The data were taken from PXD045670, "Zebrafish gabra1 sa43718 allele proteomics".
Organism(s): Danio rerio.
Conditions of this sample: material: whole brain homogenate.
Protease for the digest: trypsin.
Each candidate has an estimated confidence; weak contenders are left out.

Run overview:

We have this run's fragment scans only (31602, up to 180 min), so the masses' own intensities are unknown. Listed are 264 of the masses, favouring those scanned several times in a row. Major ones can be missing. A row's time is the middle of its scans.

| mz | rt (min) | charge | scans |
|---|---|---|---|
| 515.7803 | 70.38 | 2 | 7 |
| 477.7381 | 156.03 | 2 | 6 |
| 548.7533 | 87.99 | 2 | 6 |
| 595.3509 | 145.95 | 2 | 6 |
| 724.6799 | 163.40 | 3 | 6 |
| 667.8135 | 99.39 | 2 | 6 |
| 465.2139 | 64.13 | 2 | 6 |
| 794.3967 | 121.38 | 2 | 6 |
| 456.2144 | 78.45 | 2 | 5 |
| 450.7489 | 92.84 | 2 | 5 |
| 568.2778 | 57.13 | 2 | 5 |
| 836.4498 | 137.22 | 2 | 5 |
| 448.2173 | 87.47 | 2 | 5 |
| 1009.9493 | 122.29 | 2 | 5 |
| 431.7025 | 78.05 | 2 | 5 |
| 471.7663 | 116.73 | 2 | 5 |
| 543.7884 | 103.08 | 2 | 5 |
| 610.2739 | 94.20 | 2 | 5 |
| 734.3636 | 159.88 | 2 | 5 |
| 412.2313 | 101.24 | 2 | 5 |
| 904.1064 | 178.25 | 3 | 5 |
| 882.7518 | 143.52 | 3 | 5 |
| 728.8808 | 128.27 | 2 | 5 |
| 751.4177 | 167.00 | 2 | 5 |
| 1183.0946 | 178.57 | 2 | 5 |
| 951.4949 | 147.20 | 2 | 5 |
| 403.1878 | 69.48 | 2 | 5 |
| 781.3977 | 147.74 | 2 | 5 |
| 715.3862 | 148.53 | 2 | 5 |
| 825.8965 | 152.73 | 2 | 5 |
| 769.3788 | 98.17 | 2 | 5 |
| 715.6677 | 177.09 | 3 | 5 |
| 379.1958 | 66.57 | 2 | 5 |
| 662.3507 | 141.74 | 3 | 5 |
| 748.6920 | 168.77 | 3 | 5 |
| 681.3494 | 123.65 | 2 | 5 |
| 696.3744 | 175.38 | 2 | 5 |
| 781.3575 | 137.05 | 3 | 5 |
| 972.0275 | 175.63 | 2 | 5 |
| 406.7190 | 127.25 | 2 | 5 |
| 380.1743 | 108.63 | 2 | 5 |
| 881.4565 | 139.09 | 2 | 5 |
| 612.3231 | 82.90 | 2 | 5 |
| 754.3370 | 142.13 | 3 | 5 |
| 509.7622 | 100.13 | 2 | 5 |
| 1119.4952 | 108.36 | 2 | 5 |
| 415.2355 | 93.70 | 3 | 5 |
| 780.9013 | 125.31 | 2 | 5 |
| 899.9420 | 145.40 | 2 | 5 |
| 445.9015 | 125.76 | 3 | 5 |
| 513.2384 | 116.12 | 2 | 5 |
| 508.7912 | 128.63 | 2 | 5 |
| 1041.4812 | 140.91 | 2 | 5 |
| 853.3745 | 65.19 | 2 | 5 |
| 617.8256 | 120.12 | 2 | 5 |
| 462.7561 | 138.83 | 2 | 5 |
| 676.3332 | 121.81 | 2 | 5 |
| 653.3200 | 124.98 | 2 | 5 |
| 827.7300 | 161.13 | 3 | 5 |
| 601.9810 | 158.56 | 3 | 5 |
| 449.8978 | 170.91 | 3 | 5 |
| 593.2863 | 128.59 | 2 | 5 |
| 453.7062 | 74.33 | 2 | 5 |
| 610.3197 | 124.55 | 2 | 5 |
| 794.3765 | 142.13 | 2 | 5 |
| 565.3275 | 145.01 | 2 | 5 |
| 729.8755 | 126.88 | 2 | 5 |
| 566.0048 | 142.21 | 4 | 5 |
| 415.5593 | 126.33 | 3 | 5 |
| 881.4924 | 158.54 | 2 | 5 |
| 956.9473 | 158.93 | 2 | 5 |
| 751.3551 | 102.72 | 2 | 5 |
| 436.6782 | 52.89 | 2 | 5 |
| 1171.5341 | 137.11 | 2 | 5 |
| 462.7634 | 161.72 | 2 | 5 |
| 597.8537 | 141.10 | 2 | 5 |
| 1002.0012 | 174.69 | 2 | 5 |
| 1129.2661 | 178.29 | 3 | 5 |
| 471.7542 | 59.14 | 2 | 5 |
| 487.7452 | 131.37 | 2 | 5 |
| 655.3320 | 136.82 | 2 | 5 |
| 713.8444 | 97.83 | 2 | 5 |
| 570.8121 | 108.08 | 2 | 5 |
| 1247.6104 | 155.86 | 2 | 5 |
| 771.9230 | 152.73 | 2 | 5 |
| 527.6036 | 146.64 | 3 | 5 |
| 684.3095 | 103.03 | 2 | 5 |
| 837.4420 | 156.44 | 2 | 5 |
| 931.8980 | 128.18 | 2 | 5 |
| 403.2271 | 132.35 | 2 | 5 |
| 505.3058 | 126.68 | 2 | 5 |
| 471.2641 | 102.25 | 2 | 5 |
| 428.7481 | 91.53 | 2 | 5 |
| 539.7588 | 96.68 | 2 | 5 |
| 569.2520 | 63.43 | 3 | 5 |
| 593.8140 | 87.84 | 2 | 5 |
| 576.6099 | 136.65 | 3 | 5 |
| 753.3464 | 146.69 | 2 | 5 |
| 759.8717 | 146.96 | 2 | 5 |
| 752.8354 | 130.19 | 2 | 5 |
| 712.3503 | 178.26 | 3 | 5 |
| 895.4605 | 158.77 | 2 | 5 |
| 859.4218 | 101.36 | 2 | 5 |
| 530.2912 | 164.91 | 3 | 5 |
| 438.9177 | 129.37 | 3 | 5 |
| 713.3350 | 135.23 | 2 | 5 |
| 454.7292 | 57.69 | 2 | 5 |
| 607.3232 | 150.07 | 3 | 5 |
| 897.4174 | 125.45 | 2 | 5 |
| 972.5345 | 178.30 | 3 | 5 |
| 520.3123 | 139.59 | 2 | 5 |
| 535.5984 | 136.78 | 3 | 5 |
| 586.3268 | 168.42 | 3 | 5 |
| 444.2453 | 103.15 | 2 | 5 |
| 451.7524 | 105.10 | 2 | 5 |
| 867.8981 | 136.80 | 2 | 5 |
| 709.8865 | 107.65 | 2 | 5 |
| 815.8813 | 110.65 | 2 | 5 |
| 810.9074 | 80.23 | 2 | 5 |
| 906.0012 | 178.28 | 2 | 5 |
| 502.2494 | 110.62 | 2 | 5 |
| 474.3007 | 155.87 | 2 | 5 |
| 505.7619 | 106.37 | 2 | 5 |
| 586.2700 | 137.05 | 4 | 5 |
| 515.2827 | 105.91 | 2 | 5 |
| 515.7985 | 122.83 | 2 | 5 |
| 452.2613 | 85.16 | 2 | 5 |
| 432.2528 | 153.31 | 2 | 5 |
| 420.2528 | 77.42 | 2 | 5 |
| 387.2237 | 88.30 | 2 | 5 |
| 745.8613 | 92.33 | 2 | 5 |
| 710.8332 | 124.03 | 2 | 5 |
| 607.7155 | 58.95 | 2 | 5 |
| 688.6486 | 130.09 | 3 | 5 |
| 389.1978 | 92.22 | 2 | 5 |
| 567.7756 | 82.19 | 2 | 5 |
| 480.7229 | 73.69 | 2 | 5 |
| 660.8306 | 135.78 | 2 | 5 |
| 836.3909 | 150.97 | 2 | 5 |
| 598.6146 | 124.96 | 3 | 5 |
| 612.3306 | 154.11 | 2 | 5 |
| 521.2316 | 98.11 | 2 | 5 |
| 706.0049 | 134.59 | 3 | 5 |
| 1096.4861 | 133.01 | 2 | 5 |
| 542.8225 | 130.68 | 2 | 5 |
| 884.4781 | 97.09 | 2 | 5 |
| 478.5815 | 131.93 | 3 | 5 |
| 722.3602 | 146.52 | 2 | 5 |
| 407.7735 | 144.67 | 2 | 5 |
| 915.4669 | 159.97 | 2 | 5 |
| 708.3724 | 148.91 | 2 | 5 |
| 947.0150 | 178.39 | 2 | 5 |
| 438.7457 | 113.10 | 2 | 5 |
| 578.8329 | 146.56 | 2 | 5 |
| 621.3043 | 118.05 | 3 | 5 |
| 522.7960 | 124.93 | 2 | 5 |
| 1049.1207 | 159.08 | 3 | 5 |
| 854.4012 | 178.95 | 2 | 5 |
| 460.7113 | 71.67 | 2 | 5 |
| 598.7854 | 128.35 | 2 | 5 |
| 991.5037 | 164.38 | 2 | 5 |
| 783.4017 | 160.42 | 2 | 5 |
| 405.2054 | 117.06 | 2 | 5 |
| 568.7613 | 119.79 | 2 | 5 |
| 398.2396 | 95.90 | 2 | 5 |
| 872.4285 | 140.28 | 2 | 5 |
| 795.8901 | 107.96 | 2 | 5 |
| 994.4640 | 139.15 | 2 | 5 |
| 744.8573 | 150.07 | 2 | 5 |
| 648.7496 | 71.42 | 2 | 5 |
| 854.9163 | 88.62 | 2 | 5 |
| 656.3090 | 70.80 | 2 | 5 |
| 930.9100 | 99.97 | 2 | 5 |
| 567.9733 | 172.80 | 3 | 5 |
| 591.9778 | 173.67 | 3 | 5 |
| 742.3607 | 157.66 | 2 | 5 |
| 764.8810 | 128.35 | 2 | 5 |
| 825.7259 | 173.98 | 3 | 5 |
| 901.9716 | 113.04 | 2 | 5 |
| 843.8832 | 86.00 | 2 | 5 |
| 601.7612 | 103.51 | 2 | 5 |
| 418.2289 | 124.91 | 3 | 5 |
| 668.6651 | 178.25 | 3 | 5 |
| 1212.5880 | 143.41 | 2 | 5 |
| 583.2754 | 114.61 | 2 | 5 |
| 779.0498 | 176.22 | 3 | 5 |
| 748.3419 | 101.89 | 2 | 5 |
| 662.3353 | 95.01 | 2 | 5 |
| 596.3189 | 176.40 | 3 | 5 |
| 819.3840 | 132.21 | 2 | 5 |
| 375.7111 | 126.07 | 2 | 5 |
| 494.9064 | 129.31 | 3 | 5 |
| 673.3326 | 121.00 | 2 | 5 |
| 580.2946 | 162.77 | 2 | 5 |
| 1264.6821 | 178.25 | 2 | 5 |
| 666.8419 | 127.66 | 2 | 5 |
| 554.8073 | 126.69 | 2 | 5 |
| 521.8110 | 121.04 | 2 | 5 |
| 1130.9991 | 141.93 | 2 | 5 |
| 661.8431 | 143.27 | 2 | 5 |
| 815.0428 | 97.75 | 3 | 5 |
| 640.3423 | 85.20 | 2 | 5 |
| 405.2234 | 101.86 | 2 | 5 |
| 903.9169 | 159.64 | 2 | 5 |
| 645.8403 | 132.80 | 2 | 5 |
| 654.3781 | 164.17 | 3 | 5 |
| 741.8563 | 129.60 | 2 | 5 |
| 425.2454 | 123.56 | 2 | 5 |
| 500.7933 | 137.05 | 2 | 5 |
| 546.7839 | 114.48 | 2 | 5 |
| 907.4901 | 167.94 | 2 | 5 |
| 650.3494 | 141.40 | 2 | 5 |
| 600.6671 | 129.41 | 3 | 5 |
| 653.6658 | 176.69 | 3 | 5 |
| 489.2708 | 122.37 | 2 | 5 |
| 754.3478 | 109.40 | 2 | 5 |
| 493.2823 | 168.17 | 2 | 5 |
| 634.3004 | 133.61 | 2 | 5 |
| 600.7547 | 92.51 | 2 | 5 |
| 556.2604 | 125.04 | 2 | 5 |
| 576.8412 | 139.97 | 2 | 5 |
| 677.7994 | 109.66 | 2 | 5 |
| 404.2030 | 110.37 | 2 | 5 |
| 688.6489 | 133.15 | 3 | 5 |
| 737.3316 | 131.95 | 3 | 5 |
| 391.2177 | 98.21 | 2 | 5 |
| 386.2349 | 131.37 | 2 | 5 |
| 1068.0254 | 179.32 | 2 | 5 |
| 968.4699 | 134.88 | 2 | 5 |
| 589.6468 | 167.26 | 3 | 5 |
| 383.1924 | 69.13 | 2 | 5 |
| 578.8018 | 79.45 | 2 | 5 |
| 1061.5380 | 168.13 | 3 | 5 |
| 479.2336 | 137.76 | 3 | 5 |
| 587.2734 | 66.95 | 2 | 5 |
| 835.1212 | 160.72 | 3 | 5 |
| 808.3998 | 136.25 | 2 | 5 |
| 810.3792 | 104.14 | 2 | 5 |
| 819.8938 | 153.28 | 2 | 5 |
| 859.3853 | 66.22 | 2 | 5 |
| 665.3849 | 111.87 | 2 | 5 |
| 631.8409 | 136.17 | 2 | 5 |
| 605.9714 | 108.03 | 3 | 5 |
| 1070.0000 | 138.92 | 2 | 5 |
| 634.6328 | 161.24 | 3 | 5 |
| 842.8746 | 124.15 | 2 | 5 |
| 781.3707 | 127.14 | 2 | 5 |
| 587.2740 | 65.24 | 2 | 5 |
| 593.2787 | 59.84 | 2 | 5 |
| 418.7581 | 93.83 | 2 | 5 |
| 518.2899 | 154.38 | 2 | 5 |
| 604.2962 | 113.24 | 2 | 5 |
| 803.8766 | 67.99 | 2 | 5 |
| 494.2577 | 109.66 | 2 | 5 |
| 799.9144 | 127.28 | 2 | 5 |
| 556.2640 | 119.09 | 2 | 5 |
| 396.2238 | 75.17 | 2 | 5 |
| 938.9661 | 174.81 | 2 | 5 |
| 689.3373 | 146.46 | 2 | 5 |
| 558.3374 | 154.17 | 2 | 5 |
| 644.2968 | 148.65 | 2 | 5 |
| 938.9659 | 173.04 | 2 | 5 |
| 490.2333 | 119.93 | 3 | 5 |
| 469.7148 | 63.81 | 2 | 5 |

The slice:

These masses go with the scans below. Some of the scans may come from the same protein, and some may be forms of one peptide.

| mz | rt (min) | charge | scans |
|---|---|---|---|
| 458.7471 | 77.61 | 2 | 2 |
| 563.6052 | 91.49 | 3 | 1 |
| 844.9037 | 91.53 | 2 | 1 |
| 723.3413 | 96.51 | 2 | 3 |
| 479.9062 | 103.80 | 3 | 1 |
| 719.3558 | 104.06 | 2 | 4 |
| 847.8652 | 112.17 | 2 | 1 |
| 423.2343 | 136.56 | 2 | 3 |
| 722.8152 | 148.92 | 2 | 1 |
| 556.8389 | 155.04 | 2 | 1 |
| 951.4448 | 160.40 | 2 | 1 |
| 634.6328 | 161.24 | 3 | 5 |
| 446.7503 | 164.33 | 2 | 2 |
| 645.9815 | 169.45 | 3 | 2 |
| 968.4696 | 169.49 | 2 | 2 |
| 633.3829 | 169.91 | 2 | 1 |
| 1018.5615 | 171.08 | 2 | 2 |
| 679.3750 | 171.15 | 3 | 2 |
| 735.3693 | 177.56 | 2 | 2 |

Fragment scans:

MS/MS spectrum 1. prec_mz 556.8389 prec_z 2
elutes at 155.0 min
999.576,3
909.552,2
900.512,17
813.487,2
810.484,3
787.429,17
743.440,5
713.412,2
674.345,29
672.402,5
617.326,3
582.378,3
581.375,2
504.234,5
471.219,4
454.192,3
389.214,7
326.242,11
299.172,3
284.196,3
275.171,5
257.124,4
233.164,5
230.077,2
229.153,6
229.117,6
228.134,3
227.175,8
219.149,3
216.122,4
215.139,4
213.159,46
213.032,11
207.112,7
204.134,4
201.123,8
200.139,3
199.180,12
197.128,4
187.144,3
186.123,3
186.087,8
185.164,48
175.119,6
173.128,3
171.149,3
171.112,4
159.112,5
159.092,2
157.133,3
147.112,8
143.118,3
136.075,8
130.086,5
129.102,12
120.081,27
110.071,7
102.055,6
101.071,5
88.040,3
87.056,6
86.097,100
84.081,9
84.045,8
Marked peaks:
* 84.081 = immonium K-NH3
* 86.097 = immonium L/I
* 87.056 = immonium N
* 88.040 = immonium D
* 129.102 = y1-H2O
* 130.086 = y1-NH3
* 143.118 = internal-LG-CO
* 147.112 = y1
* 171.112 = internal-LG
* 185.164 = a2
* 186.087 = internal-NA
* 186.123 = y2-H2O
* 199.180 = internal-LL-CO
* 201.123 = internal-LD-CO
* 204.134 = y2
* 213.159 = b2
* 227.175 = internal-LL
* 229.117 = internal-LD
* 230.077 = internal-DN
* 275.171 = y3
* 284.196 = internal-LLG
* 326.242 = b3
* 389.214 = y4
* 504.234 = y5
* 617.326 = y6
* 674.345 = y7
* 787.429 = y8
* 900.512 = y9
* 999.576 = y10
Peptide: IVLLGLDNAGK [0.99]
Protein: ADP-ribosylation factor-like protein 3 (arl3l1, Q6PC92)

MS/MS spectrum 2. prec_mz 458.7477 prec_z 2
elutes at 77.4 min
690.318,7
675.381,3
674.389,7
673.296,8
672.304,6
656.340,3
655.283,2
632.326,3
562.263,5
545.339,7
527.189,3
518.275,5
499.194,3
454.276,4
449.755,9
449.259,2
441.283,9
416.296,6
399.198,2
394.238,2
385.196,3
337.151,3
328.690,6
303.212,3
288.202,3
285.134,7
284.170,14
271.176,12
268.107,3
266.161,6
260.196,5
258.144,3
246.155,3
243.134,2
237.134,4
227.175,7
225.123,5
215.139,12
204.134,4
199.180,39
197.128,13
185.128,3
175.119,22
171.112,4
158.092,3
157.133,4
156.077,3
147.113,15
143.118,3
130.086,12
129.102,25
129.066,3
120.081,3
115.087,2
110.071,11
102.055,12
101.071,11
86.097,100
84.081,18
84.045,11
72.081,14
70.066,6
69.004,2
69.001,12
Marked peaks:
* 84.045 = immonium Q-NH3
* 84.081 = immonium K-NH3
* 86.097 = immonium L/I
* 101.071 = immonium Q
* 110.071 = immonium H
* 129.102 = y1-H2O
* 130.086 = y1-NH3
* 147.113 = y1
* 199.180 = a2
* 227.175 = b2
* 266.161 = y2-H2O
* 284.170 = y2
* 337.151 = y5-NH3 2+
* 399.198 = y3
* 562.263 = y4
* 672.304 = y5-H2O
* 673.296 = y5-NH3
* 690.318 = y5
Peptide: LIQYDHK [0.99]
Protein: Recoverin 3 (rcvrn3, Q1LUD3)

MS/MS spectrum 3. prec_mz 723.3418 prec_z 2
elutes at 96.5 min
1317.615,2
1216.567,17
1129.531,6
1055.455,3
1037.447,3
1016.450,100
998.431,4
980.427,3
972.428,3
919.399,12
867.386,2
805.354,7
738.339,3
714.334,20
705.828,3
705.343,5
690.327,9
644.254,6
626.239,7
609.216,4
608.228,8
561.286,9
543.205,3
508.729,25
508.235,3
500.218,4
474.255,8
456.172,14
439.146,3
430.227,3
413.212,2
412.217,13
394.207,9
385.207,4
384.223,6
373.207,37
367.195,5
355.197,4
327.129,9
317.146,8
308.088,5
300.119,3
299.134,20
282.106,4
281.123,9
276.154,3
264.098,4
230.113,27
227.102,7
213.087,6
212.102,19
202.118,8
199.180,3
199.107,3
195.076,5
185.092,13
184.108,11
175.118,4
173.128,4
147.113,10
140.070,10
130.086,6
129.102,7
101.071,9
Marked peaks:
* 101.071 = a1
* 129.102 = y1-H2O
* 130.086 = y1-NH3
* 147.113 = y1
* 199.107 = internal-TP
* 202.118 = a2
* 212.102 = b2-H2O
* 213.087 = b2-NH3
* 227.102 = internal-PE
* 230.113 = b2
* 276.154 = y2
* 299.134 = b3-H2O
* 300.119 = b3-NH3
* 317.146 = b3
* 327.129 = internal-PND
* 355.197 = y3-H2O
* 373.207 = y3
* 412.217 = b4-H2O
* 430.227 = b4
* 456.172 = internal-PNDE
* 474.255 = y4
* 500.218 = y9-NH3 2+
* 508.729 = y9 2+
* 543.205 = internal-PNDES
* 561.286 = y5
* 644.254 = internal-PNDEST
* 690.327 = y6
* 714.334 = parent-H2O 2+
* 738.339 = b7-H2O
* 805.354 = y7
* 867.386 = b8-H2O
* 919.399 = y8
* 972.428 = b9
* 998.431 = y9-H2O
* 1016.450 = y9
* 1055.455 = b10-H2O
* 1129.531 = y10
* 1216.567 = y11
* 1317.615 = y12
Peptide: QTSLPNDESTPEK [0.99]
Protein: Recoverin 3 (rcvrn3, Q1LUD3)

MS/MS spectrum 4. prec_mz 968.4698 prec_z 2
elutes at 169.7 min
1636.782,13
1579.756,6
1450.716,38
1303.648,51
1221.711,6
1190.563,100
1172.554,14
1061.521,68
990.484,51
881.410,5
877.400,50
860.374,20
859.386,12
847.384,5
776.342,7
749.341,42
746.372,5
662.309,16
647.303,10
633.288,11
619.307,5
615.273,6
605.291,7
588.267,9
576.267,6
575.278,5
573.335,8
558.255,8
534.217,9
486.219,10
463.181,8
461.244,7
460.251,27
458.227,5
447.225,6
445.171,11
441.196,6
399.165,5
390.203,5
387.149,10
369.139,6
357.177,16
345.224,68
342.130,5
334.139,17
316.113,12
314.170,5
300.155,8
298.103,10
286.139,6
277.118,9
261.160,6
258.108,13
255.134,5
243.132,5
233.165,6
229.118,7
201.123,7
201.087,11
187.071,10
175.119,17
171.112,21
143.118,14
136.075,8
Marked peaks:
* 143.118 = a2
* 171.112 = b2
* 175.119 = y1
* 187.071 = internal-EG
* 201.087 = internal-AE
* 233.165 = internal-FI-CO
* 243.132 = internal-IE
* 258.108 = internal-AEG
* 261.160 = internal-FI
* 277.118 = internal-EF
* 286.139 = internal-DGL
* 298.103 = internal-EGE-H2O
* 300.155 = b3
* 314.170 = internal-IEA
* 316.113 = internal-EGE
* 334.139 = internal-GEF
* 345.224 = y3
* 357.177 = b4
* 387.149 = internal-AEGE
* 390.203 = internal-EFI
* 447.225 = internal-GEFI
* 458.227 = a5
* 460.251 = y4
* 463.181 = internal-EGEF
* 486.219 = b5
* 558.255 = y5-NH3
* 575.278 = y5
* 605.291 = a6
* 615.273 = b6-H2O
* 633.288 = b6
* 662.309 = y6
* 746.372 = b7
* 749.341 = y7
* 859.386 = y8-H2O
* 860.374 = y8-NH3
* 877.400 = y8
* 990.484 = y9
* 1061.521 = y10
* 1172.554 = y11-H2O
* 1190.563 = y11
* 1303.648 = y12
* 1450.716 = y13
* 1579.756 = y14
* 1636.782 = y15
Peptide: VAEGEFIEAIQSSDDGLR [0.99]
Protein: Recoverin 3 (rcvrn3, Q1LUD3)

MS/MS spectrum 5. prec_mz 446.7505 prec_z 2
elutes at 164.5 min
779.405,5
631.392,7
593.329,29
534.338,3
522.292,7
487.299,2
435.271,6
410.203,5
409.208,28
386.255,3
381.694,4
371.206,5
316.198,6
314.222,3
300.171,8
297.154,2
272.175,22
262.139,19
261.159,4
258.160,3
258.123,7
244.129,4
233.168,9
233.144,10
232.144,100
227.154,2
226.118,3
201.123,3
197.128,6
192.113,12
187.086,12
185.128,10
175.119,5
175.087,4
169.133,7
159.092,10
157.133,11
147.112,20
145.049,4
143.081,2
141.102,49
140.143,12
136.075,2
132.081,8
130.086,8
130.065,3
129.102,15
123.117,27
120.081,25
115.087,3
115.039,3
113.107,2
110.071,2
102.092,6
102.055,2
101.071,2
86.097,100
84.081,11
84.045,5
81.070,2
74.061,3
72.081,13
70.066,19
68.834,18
Marked peaks:
* 84.081 = immonium K-NH3
* 86.097 = immonium L/I
* 120.081 = immonium F
* 129.102 = y1-H2O
* 130.086 = y1-NH3
* 147.112 = y1
* 159.092 = immonium W
* 244.129 = y2-H2O
* 262.139 = y2
* 272.175 = a2
* 300.171 = b2
* 371.206 = b3
* 381.694 = y6-NH3 2+
* 409.208 = y3
* 522.292 = y4
* 593.329 = y5
* 779.405 = y6
Peptide: LWAIFDK [0.98]
Protein: Recoverin 3 (rcvrn3, Q1LUD3)

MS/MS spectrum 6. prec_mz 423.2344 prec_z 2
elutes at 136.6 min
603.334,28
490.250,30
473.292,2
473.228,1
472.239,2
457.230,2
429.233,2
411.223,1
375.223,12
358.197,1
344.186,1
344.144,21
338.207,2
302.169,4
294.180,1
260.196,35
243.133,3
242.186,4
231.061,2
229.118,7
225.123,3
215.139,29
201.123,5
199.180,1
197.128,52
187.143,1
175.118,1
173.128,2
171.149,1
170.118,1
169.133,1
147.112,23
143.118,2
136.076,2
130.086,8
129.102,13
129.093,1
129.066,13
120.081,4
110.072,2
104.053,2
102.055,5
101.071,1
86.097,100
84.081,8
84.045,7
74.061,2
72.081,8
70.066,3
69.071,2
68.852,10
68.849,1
Marked peaks:
* 84.045 = immonium E-H2O
* 84.081 = immonium K-NH3
* 86.097 = immonium L/I
* 102.055 = a1
* 129.102 = y1-H2O
* 130.086 = y1-NH3
* 147.112 = y1
* 201.123 = internal-LD-CO
* 215.139 = a2
* 225.123 = b2-H2O
* 229.118 = internal-LD
* 231.061 = internal-DD
* 242.186 = y2-H2O
* 243.133 = b2
* 260.196 = y2
* 302.169 = y5 2+
* 338.207 = b3-H2O
* 344.144 = internal-LDD
* 358.197 = y3-NH3
* 375.223 = y3
* 457.230 = internal-ILDD
* 472.239 = y4-H2O
* 473.228 = y4-NH3
* 490.250 = y4
* 603.334 = y5
Peptide: EILDDLK [0.99]
Protein: Recoverin 3 (rcvrn3, Q1LUD3)

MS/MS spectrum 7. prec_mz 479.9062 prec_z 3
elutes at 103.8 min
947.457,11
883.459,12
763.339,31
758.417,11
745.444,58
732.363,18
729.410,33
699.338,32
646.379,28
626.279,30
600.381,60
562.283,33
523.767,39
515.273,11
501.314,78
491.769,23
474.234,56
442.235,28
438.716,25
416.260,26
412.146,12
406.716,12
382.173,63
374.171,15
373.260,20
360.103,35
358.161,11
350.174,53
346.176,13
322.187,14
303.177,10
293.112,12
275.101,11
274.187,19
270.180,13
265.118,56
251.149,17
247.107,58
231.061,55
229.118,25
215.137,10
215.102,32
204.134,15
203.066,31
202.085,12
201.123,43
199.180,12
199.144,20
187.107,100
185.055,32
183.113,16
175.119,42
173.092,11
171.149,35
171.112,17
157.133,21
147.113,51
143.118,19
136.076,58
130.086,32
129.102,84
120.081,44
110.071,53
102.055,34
Marked peaks:
* 102.055 = a1
* 110.071 = immonium H
* 129.102 = y1-H2O
* 130.086 = y1-NH3
* 136.076 = immonium Y
* 147.113 = y1
* 187.107 = y2-NH3
* 204.134 = y2
* 265.118 = a2
* 270.180 = internal-VVA
* 275.101 = b2-H2O
* 293.112 = b2
* 322.187 = internal-ALH
* 350.174 = y7-CH4SO 2+
* 374.171 = b3-H2O
* 382.173 = y7 2+
* 406.716 = b7 2+
* 438.716 = y8 2+
* 442.235 = y9-CH4SO 2+
* 474.234 = y9 2+
* 491.769 = y10-CH4SO 2+
* 523.767 = y10 2+
* 562.283 = b5
* 626.279 = y6
* 699.338 = y7-CH4SO
* 763.339 = y7
* 883.459 = y9-CH4SO
* 947.457 = y9
Peptide: EYVVALHM(ox)TSSGK [0.99]
Protein: Recoverin 3 (rcvrn3, Q1LUD3)

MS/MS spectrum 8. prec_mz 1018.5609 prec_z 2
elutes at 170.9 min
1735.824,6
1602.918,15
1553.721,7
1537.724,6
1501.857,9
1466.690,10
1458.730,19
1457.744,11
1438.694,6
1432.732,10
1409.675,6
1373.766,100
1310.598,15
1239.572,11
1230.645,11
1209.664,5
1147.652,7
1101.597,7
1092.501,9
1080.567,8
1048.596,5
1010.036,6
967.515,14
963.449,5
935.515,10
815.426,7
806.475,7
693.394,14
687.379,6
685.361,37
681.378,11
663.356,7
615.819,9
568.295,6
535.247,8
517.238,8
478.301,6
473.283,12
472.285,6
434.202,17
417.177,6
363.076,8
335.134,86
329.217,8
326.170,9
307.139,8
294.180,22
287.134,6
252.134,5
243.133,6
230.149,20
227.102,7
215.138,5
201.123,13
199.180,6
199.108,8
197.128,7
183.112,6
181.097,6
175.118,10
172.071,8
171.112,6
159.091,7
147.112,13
Marked peaks:
* 147.112 = y1
* 172.071 = b2
* 183.112 = internal-VT-H2O
* 199.108 = internal-PE-CO
* 201.123 = internal-VT
* 215.138 = internal-IE-CO
* 227.102 = internal-PE
* 230.149 = internal-TK
* 243.133 = internal-IE
* 287.134 = internal-SQA
* 294.180 = y2
* 307.139 = a3
* 326.170 = internal-PEV
* 329.217 = internal-VTK
* 335.134 = b3
* 417.177 = b4-NH3
* 434.202 = b4
* 478.301 = y4
* 517.238 = b5-H2O
* 535.247 = b5
* 568.295 = internal-PEVIE
* 615.819 = b11 2+
* 681.378 = internal-PEVIEL
* 687.379 = y12 2+
* 693.394 = y6
* 806.475 = y7
* 815.426 = b15 2+
* 935.515 = y8
* 1010.036 = parent-NH3 2+
* 1048.596 = y9
* 1101.597 = b10
* 1147.652 = y10
* 1230.645 = b11
* 1373.766 = y12
* 1501.857 = y13
* 1602.918 = y14
Peptide: NGYVTKPEVIELSQAIFK [0.99]
Protein: Recoverin 3 (rcvrn3, Q1LUD3)

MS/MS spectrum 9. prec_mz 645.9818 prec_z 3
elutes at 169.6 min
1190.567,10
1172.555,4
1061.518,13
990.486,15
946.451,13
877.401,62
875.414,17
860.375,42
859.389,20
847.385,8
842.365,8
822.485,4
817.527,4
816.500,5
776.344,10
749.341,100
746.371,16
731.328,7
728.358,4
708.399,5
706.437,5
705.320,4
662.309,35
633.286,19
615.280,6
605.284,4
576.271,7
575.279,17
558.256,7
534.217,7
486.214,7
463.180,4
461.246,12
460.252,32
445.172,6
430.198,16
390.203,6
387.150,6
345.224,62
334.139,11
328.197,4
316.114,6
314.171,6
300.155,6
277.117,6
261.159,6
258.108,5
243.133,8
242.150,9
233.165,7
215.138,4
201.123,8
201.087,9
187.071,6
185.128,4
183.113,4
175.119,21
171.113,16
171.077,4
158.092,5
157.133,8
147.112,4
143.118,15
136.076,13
The same neutral mass as scan 4, in a different charge state and at about the same time. Recurring here: that scan's y4, y5, y6, y7, y8, y9, y10 and y11.
Marked peaks:
* 143.118 = a2
* 157.133 = internal-AI-CO
* 158.092 = y1-NH3
* 171.113 = b2
* 175.119 = y1
* 185.128 = internal-AI
* 187.071 = internal-EG
* 201.087 = internal-AE
* 215.138 = internal-IE-CO
* 233.165 = internal-FI-CO
* 242.150 = internal-IQ
* 243.133 = internal-IE
* 258.108 = internal-AEG
* 261.159 = internal-FI
* 277.117 = internal-EF
* 300.155 = b3
* 314.171 = internal-IEA
* 316.114 = internal-EGE
* 328.197 = y3-NH3
* 334.139 = internal-GEF
* 345.224 = y3
* 387.150 = internal-AEGE
* 390.203 = internal-EFI
* 430.198 = y8-H2O 2+
* 460.252 = y4
* 463.180 = internal-EGEF
* 486.214 = b5
* 558.256 = y5-NH3
* 575.279 = y5
* 615.280 = b6-H2O
* 633.286 = b6
* 662.309 = y6
* 728.358 = b7-H2O
* 731.328 = y7-H2O
* 746.371 = b7
* 749.341 = y7
* 859.389 = y8-H2O
* 860.375 = y8-NH3
* 875.414 = b8
* 877.401 = y8
* 946.451 = b9
* 990.486 = y9
* 1061.518 = y10
* 1172.555 = y11-H2O
* 1190.567 = y11
Peptide: VAEGEFIEAIQSSDDGLR [0.99]
Protein: Recoverin 3 (rcvrn3, Q1LUD3)

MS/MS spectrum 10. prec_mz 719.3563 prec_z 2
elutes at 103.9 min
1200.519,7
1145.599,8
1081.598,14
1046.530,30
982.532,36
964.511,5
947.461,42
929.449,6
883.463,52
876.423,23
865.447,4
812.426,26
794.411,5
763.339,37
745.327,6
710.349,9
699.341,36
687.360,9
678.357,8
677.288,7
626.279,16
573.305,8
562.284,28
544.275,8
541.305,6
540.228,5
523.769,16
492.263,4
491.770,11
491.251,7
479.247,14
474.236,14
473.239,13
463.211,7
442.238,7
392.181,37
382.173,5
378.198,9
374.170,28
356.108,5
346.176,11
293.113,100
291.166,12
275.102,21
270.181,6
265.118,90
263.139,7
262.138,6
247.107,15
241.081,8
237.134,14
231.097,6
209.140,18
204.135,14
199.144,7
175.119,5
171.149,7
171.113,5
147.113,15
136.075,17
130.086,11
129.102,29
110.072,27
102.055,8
The same neutral mass as scan 7, at another charge and at about the same time. Recurring here: scan 7's y1, y2, y6, y7, y7 2+, y9, y9 2+ and y10 2+.
Marked peaks:
* 102.055 = a1
* 110.072 = immonium H
* 129.102 = y1-H2O
* 130.086 = y1-NH3
* 136.075 = immonium Y
* 147.113 = y1
* 171.113 = internal-VA
* 171.149 = internal-VV-CO
* 199.144 = internal-VV
* 204.135 = y2
* 263.139 = internal-YV
* 265.118 = a2
* 270.181 = internal-VVA
* 275.102 = b2-H2O
* 291.166 = y3
* 293.113 = b2
* 374.170 = b3-H2O
* 378.198 = y4
* 382.173 = y7 2+
* 392.181 = b3
* 442.238 = y9-CH4SO 2+
* 473.239 = b4-H2O
* 474.236 = y9 2+
* 479.247 = y5
* 491.251 = b4
* 491.770 = y10-CH4SO 2+
* 523.769 = y10 2+
* 541.305 = y11-CH4SO 2+
* 544.275 = b5-H2O
* 562.284 = b5
* 573.305 = y11 2+
* 626.279 = y6
* 687.360 = parent-CH4SO 2+
* 699.341 = y7-CH4SO
* 710.349 = parent-H2O 2+
* 745.327 = y7-H2O
* 763.339 = y7
* 812.426 = b7
* 876.423 = y8
* 883.463 = y9-CH4SO
* 929.449 = y9-H2O
* 947.461 = y9
* 982.532 = y10-CH4SO
* 1046.530 = y10
* 1081.598 = y11-CH4SO
* 1145.599 = y11
Peptide: EYVVALHM(ox)TSSGK [0.99]
Protein: Recoverin 3 (rcvrn3, Q1LUD3)

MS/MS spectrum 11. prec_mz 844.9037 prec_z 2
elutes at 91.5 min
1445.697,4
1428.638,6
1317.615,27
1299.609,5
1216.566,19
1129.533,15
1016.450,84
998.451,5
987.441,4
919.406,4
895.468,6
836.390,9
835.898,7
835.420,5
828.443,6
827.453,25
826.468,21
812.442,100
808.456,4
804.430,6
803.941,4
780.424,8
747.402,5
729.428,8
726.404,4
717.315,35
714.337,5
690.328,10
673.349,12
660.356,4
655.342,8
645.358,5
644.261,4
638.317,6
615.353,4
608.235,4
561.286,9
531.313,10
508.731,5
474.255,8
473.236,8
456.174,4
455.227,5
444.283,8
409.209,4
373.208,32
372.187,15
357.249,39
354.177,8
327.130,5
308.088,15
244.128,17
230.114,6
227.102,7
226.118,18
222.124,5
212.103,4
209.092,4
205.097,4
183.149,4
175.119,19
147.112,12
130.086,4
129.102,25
Relative to scan 3, the neutral mass is about 243.12 Da heavier. Recurring here: scan 3's y5, y6, y8, y9, y9 2+, y10, y11 and y12. Moved by the same mass: scan 3's b2 to 473.236 (b4 here), b4 to 673.349 (b6 here).
Marked peaks:
* 129.102 = y1-H2O
* 130.086 = y1-NH3
* 147.112 = y1
* 212.103 = internal-PN
* 226.118 = b2-H2O
* 227.102 = b2-NH3
* 230.114 = internal-QT
* 244.128 = b2
* 327.130 = internal-PND
* 354.177 = b3-H2O
* 372.187 = b3
* 373.208 = y3
* 455.227 = b4-H2O
* 456.174 = internal-PNDE
* 473.236 = b4
* 474.255 = y4
* 508.731 = y9 2+
* 561.286 = y5
* 645.358 = a6
* 655.342 = b6-H2O
* 673.349 = b6
* 690.328 = y6
* 714.337 = y13-H2O 2+
* 835.898 = parent-H2O 2+
* 836.390 = parent-NH3 2+
* 919.406 = y8
* 1016.450 = y9
* 1129.533 = y10
* 1216.566 = y11
* 1299.609 = y12-H2O
* 1317.615 = y12
* 1428.638 = y13-NH3
Peptide: DKQTSLPNDESTPEK [0.99]
Protein: Recoverin 3 (rcvrn3, Q1LUD3)

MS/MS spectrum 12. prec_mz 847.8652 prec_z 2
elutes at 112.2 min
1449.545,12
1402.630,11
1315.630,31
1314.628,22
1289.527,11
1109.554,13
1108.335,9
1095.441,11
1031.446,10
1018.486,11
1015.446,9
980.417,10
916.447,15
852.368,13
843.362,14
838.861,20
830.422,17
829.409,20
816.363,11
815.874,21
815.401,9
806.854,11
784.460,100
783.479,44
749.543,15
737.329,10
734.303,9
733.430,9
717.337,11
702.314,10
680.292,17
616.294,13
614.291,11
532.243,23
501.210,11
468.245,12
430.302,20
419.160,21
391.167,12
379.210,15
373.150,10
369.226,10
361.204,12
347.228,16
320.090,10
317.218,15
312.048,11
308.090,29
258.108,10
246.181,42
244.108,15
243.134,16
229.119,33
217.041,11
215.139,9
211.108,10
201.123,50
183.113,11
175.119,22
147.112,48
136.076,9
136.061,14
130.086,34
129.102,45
Marked peaks:
* 129.102 = y1-H2O
* 130.086 = y1-NH3
* 136.076 = immonium Y
* 147.112 = y1
* 201.123 = a2
* 211.108 = b2-H2O
* 229.119 = b2
* 246.181 = y2
* 320.090 = internal-GM(ox)D
* 361.204 = y3
* 616.294 = y6-CH4SO
* 680.292 = y6
* 838.861 = parent-H2O 2+
* 843.362 = y7
* 852.368 = b7
* 980.417 = y8
* 1015.446 = b8
* 1031.446 = y9-CH4SO
* 1095.441 = y9
* 1289.527 = y11-CH4SO
* 1449.545 = b12
Peptide: EVLEEDHYGM(ox)DDVK [0.99]
Protein: Lon protease homolog, mitochondrial (lonp1, A0A0R4IH79)

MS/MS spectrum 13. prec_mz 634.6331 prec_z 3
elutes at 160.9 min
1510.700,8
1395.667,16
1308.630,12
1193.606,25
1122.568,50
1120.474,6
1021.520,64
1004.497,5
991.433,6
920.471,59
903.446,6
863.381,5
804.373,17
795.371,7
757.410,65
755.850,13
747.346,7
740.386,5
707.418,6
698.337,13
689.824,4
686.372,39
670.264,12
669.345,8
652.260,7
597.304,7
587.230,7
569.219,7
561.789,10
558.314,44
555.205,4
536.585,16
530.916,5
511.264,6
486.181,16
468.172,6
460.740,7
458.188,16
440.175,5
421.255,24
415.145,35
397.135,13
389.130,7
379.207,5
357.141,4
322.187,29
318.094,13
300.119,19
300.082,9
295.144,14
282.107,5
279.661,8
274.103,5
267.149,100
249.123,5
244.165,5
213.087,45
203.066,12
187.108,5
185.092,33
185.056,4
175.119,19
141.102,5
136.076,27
Marked peaks:
* 136.076 = immonium Y
* 175.119 = y1
* 185.056 = internal-DS-H2O
* 185.092 = internal-PD-CO
* 203.066 = internal-DS
* 213.087 = internal-PD
* 267.149 = a2
* 274.103 = internal-SDA
* 279.661 = y4 2+
* 282.107 = internal-PDS-H2O
* 295.144 = b2
* 300.082 = internal-DSD-H2O
* 300.119 = internal-PDS
* 318.094 = internal-DSD
* 322.187 = y2
* 379.207 = y6 2+
* 389.130 = internal-DSDA
* 415.145 = internal-PDSD
* 421.255 = y3
* 460.740 = y7 2+
* 486.181 = internal-PDSDA
* 511.264 = y8 2+
* 536.585 = y14 3+
* 558.314 = y4
* 561.789 = y9 2+
* 587.230 = internal-PDSDAT
* 597.304 = y10 2+
* 669.345 = y5-NH3
* 686.372 = y5
* 689.824 = y12-NH3 2+
* 698.337 = y12 2+
* 740.386 = y6-NH3
* 755.850 = y13 2+
* 757.410 = y6
* 795.371 = y14-H2O 2+
* 804.373 = y14 2+
* 903.446 = y7-NH3
* 920.471 = y7
* 1004.497 = y8-NH3
* 1021.520 = y8
* 1122.568 = y9
* 1193.606 = y10
* 1308.630 = y11
* 1395.667 = y12
* 1510.700 = y13
Peptide: FFPDSDATTYAQHVFR [0.99]
Protein: Recoverin 3 (rcvrn3, Q1LUD3)

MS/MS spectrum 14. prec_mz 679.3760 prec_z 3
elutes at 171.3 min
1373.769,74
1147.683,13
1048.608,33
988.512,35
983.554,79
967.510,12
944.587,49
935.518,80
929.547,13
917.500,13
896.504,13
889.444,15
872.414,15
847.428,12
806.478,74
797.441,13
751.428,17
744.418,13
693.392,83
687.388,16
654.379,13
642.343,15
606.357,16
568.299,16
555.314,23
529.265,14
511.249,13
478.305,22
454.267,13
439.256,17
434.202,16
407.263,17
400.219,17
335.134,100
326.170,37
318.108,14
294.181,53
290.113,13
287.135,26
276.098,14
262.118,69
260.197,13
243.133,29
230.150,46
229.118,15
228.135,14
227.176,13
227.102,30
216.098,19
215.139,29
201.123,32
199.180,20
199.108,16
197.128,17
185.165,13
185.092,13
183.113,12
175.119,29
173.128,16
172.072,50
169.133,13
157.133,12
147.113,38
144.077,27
The same neutral mass as scan 8, in a different charge state and at about the same time. Shared peaks include that scan's y2, y4, y6, y7, y8, y9, y12 and y12 2+.
Marked peaks:
* 144.077 = a2
* 147.113 = y1
* 172.072 = b2
* 173.128 = internal-VT-CO
* 183.113 = internal-VT-H2O
* 199.108 = internal-PE-CO
* 201.123 = internal-VT
* 215.139 = internal-IE-CO
* 216.098 = internal-SQ
* 227.102 = internal-PE
* 229.118 = internal-EV
* 230.150 = internal-TK
* 243.133 = internal-IE
* 287.135 = internal-SQA
* 294.181 = y2
* 318.108 = b3-NH3
* 326.170 = internal-PEV
* 335.134 = b3
* 400.219 = internal-LSQA
* 407.263 = y3
* 434.202 = b4
* 439.256 = internal-PEVI
* 454.267 = internal-KPEV
* 478.305 = y4
* 568.299 = internal-PEVIE
* 606.357 = y5
* 687.388 = y12 2+
* 693.392 = y6
* 751.428 = y13 2+
* 806.478 = y7
* 872.414 = b8-NH3
* 889.444 = b8
* 917.500 = y8-H2O
* 935.518 = y8
* 988.512 = b9
* 1048.608 = y9
* 1147.683 = y10
* 1373.769 = y12
Peptide: NGYVTKPEVIELSQAIFK [0.99]
Protein: Recoverin 3 (rcvrn3, Q1LUD3)

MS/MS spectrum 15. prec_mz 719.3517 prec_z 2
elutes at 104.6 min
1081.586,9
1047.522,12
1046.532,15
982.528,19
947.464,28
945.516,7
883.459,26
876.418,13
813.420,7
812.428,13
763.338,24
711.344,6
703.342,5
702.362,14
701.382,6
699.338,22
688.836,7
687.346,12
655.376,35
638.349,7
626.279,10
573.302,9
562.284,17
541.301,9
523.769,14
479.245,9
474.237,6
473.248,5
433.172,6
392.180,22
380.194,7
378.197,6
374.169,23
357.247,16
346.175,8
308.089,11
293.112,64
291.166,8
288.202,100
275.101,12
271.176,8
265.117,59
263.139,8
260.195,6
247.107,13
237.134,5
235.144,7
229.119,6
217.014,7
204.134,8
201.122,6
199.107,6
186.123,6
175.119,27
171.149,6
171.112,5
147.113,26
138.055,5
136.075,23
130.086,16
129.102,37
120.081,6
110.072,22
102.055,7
Same neutral mass as scan 7, in a different charge state. The peaks in common include that scan's b5, y1, y2, y6, y7, y9, y9 2+ and y10 2+.
Marked peaks:
* 102.055 = a1
* 110.072 = immonium H
* 129.102 = y1-H2O
* 130.086 = y1-NH3
* 136.075 = immonium Y
* 147.113 = y1
* 171.112 = internal-VA
* 186.123 = y2-H2O
* 204.134 = y2
* 235.144 = internal-YV-CO
* 263.139 = internal-YV
* 265.117 = a2
* 275.101 = b2-H2O
* 291.166 = y3
* 293.112 = b2
* 374.169 = b3-H2O
* 378.197 = y4
* 392.180 = b3
* 474.237 = y9 2+
* 479.245 = y5
* 523.769 = y10 2+
* 541.301 = y11-CH4SO 2+
* 562.284 = b5
* 573.302 = y11 2+
* 626.279 = y6
* 699.338 = y7-CH4SO
* 763.338 = y7
* 812.428 = b7
* 876.418 = y8
* 883.459 = y9-CH4SO
* 947.464 = y9
* 982.528 = y10-CH4SO
* 1046.532 = y10
Peptide: EYVVALHM(ox)TSSGK [0.90]
Protein: Recoverin 3 (rcvrn3, Q1LUD3)

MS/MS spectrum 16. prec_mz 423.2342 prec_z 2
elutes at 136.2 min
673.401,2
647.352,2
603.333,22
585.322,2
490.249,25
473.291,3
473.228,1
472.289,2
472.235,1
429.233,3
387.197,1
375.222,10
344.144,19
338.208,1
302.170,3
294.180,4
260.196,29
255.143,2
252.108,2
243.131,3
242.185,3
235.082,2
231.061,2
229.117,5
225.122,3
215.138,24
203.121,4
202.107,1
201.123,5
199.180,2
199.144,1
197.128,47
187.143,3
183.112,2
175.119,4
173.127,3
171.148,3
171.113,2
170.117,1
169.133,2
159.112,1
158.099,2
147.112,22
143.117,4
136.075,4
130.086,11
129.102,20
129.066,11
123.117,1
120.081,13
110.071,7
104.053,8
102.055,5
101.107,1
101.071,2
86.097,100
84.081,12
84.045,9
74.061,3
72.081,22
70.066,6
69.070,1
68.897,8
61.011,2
The same precursor as scan 6 and at about the same time. Shared peaks include that scan's b2, y1, y2, y3, y4, y5 and y5 2+.
Marked peaks:
* 84.045 = immonium E-H2O
* 84.081 = immonium K-NH3
* 86.097 = immonium L/I
* 101.107 = immonium K
* 102.055 = a1
* 129.102 = y1-H2O
* 130.086 = y1-NH3
* 147.112 = y1
* 201.123 = internal-LD-CO
* 215.138 = a2
* 225.122 = b2-H2O
* 229.117 = internal-LD
* 231.061 = internal-DD
* 242.185 = y2-H2O
* 243.131 = b2
* 260.196 = y2
* 302.170 = y5 2+
* 338.208 = b3-H2O
* 344.144 = internal-LDD
* 375.222 = y3
* 472.235 = y4-H2O
* 490.249 = y4
* 585.322 = y5-H2O
* 603.333 = y5
Peptide: EILDDLK [0.99]
Protein: Recoverin 3 (rcvrn3, Q1LUD3)

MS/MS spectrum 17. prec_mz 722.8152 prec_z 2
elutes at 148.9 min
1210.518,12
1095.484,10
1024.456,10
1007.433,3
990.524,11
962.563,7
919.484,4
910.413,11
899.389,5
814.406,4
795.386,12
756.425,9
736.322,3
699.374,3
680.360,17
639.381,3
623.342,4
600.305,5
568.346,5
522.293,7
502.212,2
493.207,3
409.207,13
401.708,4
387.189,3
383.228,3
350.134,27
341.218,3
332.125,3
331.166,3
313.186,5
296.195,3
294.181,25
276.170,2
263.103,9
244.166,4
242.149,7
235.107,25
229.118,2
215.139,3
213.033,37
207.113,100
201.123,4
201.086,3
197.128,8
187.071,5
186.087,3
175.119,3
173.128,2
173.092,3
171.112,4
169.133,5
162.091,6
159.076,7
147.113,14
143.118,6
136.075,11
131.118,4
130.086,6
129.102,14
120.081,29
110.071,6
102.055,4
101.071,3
Marked peaks:
* 120.081 = immonium F
* 129.102 = y1-H2O
* 130.086 = y1-NH3
* 147.113 = y1
* 159.076 = internal-GT
* 186.087 = internal-AN
* 187.071 = internal-DA
* 197.128 = internal-TL-H2O
* 201.123 = internal-LD-CO
* 207.113 = a2
* 215.139 = internal-TL
* 229.118 = internal-LD
* 235.107 = b2
* 263.103 = internal-FD
* 276.170 = y2-H2O
* 294.181 = y2
* 332.125 = b3-H2O
* 350.134 = b3
* 387.189 = internal-DGTL
* 409.207 = y3
* 522.293 = y4
* 623.342 = y5
* 680.360 = y6
* 795.386 = y7
* 910.413 = y8
* 1007.433 = y9-NH3
* 1024.456 = y9
* 1095.484 = y10
* 1210.518 = y11
Peptide: SFDANDDGTLDFK [0.99]
Protein: Recoverin 3 (rcvrn3, Q1LUD3)

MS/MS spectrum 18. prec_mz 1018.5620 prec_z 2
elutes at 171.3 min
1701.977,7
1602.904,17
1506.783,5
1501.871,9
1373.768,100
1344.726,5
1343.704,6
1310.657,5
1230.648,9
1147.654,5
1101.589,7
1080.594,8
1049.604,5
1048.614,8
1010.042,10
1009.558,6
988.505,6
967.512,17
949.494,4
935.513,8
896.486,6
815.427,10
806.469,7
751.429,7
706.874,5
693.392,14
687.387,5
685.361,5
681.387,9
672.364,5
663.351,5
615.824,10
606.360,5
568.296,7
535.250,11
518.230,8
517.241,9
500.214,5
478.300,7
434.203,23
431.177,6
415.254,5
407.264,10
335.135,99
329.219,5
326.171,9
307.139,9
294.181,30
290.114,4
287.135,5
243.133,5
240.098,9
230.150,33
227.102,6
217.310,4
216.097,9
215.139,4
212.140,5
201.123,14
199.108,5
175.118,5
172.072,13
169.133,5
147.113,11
Same precursor as scan 8 and at about the same time. The peaks in common include that scan's y7, y8, y9, y10, y12, y12 2+, y13 and y14.
Marked peaks:
* 147.113 = y1
* 172.072 = b2
* 199.108 = internal-PE-CO
* 201.123 = internal-VT
* 212.140 = internal-TK-H2O
* 215.139 = internal-IE-CO
* 216.097 = internal-SQ
* 227.102 = internal-PE
* 230.150 = internal-TK
* 243.133 = internal-IE
* 287.135 = internal-SQA
* 294.181 = y2
* 307.139 = a3
* 326.171 = internal-PEV
* 329.219 = internal-VTK
* 335.135 = b3
* 407.264 = y3
* 434.203 = b4
* 478.300 = y4
* 517.241 = b5-H2O
* 518.230 = b5-NH3
* 535.250 = b5
* 568.296 = internal-PEVIE
* 606.360 = y5
* 615.824 = b11 2+
* 663.351 = b6
* 672.364 = b12 2+
* 687.387 = y12 2+
* 693.392 = y6
* 706.874 = b13-H2O 2+
* 751.429 = y13 2+
* 806.469 = y7
* 815.427 = b15 2+
* 935.513 = y8
* 988.505 = b9
* 1009.558 = parent-H2O 2+
* 1010.042 = parent-NH3 2+
* 1048.614 = y9
* 1101.589 = b10
* 1147.654 = y10
* 1230.648 = b11
* 1343.704 = b12
* 1373.768 = y12
* 1501.871 = y13
* 1602.904 = y14
* 1701.977 = y15
Peptide: NGYVTKPEVIELSQAIFK [0.99]
Protein: Recoverin 3 (rcvrn3, Q1LUD3)

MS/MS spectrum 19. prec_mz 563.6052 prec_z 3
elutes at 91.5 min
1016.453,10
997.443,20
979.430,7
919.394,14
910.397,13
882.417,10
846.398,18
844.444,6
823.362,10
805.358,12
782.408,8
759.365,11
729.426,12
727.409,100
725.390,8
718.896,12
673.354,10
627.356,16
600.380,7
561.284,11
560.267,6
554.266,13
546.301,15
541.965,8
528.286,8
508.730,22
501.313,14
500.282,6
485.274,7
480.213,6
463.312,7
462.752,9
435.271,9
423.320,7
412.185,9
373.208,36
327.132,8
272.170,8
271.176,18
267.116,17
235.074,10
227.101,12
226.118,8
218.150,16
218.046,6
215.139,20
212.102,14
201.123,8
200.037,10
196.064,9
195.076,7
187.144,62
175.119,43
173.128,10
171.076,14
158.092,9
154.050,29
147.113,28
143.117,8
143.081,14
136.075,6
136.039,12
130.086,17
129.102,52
The same neutral mass as scan 11, in a different charge state and at about the same time. Recurring here: scan 11's b6, y1, y3, y5, y8, y9 and y9 2+.
Marked peaks:
* 129.102 = y1-H2O
* 130.086 = y1-NH3
* 147.113 = y1
* 226.118 = b2-H2O
* 227.101 = b2-NH3
* 373.208 = y3
* 508.730 = y9 2+
* 560.267 = b5
* 561.284 = y5
* 673.354 = b6
* 805.358 = y7
* 919.394 = y8
* 1016.453 = y9
Peptide: DKQTSLPNDESTPEK [0.99]
Protein: Recoverin 3 (rcvrn3, Q1LUD3)

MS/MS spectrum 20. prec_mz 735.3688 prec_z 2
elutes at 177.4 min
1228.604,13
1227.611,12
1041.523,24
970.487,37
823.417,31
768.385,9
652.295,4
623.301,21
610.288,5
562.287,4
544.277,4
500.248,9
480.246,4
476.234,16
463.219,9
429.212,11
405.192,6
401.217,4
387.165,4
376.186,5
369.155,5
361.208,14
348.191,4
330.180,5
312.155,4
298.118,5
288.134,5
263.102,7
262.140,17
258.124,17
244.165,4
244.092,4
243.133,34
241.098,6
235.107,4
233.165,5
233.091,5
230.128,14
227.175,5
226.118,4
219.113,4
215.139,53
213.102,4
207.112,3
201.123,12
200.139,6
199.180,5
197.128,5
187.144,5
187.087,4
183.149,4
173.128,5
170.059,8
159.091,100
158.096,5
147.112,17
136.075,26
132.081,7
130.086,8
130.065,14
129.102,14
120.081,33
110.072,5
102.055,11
Marked peaks:
* 102.055 = immonium E
* 120.081 = immonium F
* 129.102 = y1-H2O
* 130.086 = y1-NH3
* 147.112 = y1
* 159.091 = immonium W
* 173.128 = internal-SL-CO
* 201.123 = internal-SL
* 207.112 = internal-FS-CO
* 215.139 = a2
* 219.113 = internal-AF
* 230.128 = internal-WA-CO
* 235.107 = internal-FS
* 243.133 = b2
* 258.124 = internal-WA
* 262.140 = y2
* 263.102 = internal-FD
* 330.180 = internal-FSL-H2O
* 348.191 = internal-FSL
* 361.208 = y3
* 369.155 = internal-EWA-H2O
* 376.186 = internal-LFD
* 387.165 = internal-EWA
* 401.217 = a3
* 405.192 = internal-WAF
* 429.212 = b3
* 463.219 = internal-SLFD
* 476.234 = y4
* 500.248 = b4
* 623.301 = y5
* 823.417 = y7
* 970.487 = y8
* 1041.523 = y9
* 1227.611 = y10
* 1228.604 = y10 13C
Peptide: LEWAFSLFDVDK [0.99]
Protein: Recoverin 3 (rcvrn3, Q1LUD3)

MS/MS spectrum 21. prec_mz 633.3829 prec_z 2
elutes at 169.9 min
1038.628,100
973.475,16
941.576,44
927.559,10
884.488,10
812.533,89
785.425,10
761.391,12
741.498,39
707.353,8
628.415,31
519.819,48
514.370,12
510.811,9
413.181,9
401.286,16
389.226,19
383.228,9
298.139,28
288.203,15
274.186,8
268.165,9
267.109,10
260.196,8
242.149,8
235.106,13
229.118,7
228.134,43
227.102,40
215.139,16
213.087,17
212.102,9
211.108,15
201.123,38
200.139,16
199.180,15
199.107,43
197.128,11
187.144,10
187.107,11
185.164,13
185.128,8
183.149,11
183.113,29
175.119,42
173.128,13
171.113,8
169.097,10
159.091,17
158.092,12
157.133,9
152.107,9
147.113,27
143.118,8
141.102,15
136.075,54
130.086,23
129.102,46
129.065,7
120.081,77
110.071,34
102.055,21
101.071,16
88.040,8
Marked peaks:
* 102.055 = immonium E
* 158.092 = y1-NH3
* 175.119 = y1
* 200.139 = a2
* 211.108 = b2-NH3
* 228.134 = b2
* 288.203 = y2
* 298.139 = internal-PEA
* 401.286 = y3
* 510.811 = y9-H2O 2+
* 514.370 = y4
* 519.819 = y9 2+
* 628.415 = y5
* 741.498 = y6
* 812.533 = y7
* 941.576 = y8
* 1038.628 = y9
Peptide: INPEALNLLIR [0.99]
Protein: Lon protease homolog, mitochondrial (lonp1, A0A0R4IH79)

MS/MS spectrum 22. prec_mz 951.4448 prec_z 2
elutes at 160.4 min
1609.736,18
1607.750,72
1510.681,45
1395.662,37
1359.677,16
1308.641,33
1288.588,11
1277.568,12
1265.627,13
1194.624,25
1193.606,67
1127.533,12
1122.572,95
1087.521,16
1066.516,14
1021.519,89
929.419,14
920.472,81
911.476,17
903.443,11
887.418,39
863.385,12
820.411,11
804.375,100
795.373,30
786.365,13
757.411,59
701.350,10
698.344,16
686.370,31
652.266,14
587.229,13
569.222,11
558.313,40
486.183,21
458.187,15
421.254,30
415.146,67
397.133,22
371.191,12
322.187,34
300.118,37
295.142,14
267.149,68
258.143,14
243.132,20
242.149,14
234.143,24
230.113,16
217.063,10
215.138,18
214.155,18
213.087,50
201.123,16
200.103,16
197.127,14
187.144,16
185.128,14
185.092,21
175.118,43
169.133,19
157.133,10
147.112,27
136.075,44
The same neutral mass as scan 13, at another charge and at about the same time. The peaks in common include scan 13's y8, y9, y10, y11, y12, y12 2+, y13 and y14 2+.
Marked peaks:
* 136.075 = immonium Y
* 175.118 = y1
* 185.092 = internal-PD-CO
* 200.103 = internal-AQ
* 213.087 = internal-PD
* 267.149 = a2
* 295.142 = b2
* 300.118 = internal-PDS
* 322.187 = y2
* 415.146 = internal-PDSD
* 421.254 = y3
* 486.183 = internal-PDSDA
* 558.313 = y4
* 587.229 = internal-PDSDAT
* 686.370 = y5
* 698.344 = y12 2+
* 757.411 = y6
* 795.373 = y14-H2O 2+
* 804.375 = y14 2+
* 903.443 = y7-NH3
* 920.472 = y7
* 1021.519 = y8
* 1122.572 = y9
* 1193.606 = y10
* 1308.641 = y11
* 1395.662 = y12
* 1510.681 = y13
* 1607.750 = y14
Peptide: FFPDSDATTYAQHVFR [0.99]
Protein: Recoverin 3 (rcvrn3, Q1LUD3)

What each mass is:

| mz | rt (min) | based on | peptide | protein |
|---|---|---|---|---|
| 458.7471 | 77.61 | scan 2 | LIQYDHK | rcvrn3 |
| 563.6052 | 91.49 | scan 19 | DKQTSLPNDESTPEK | rcvrn3 |
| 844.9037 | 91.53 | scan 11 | DKQTSLPNDESTPEK | rcvrn3 |
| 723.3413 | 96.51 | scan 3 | QTSLPNDESTPEK | rcvrn3 |
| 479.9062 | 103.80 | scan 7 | EYVVALHM(ox)TSSGK | rcvrn3 |
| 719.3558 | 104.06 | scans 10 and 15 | EYVVALHM(ox)TSSGK | rcvrn3 |
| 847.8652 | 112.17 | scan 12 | EVLEEDHYGM(ox)DDVK | lonp1 |
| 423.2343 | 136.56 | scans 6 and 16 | EILDDLK | rcvrn3 |
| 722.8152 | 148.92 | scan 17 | SFDANDDGTLDFK | rcvrn3 |
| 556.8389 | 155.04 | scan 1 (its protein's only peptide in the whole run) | IVLLGLDNAGK | arl3l1 (rests on one peptide) |
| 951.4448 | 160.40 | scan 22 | FFPDSDATTYAQHVFR | rcvrn3 |
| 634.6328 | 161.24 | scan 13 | FFPDSDATTYAQHVFR | rcvrn3 |
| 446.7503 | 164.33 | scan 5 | LWAIFDK | rcvrn3 |
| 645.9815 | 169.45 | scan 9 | VAEGEFIEAIQSSDDGLR | rcvrn3 |
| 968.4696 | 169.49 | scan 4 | VAEGEFIEAIQSSDDGLR | rcvrn3 |
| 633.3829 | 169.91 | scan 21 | INPEALNLLIR | lonp1 |
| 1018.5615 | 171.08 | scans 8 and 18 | NGYVTKPEVIELSQAIFK | rcvrn3 |
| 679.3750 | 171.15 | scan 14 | NGYVTKPEVIELSQAIFK | rcvrn3 |
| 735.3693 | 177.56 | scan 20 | LEWAFSLFDVDK | rcvrn3 |

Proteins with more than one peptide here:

- Scans 2, 3, 4, 5, 6, 7, 8, 9, 10, 11, 13, 14, 15, 16, 17, 18, 19, 20 and 22: 11 peptides of Recoverin 3 (rcvrn3, Q1LUD3). These scans cover residues 12-18, 56-97, 102-131, 136-150, 155-161 and 167-191 of its 191 residues.
- Scans 12 and 21: 2 peptides of Lon protease homolog, mitochondrial (lonp1, A0A0R4IH79). These scans cover residues 499-512 and 705-715 of its 966 residues.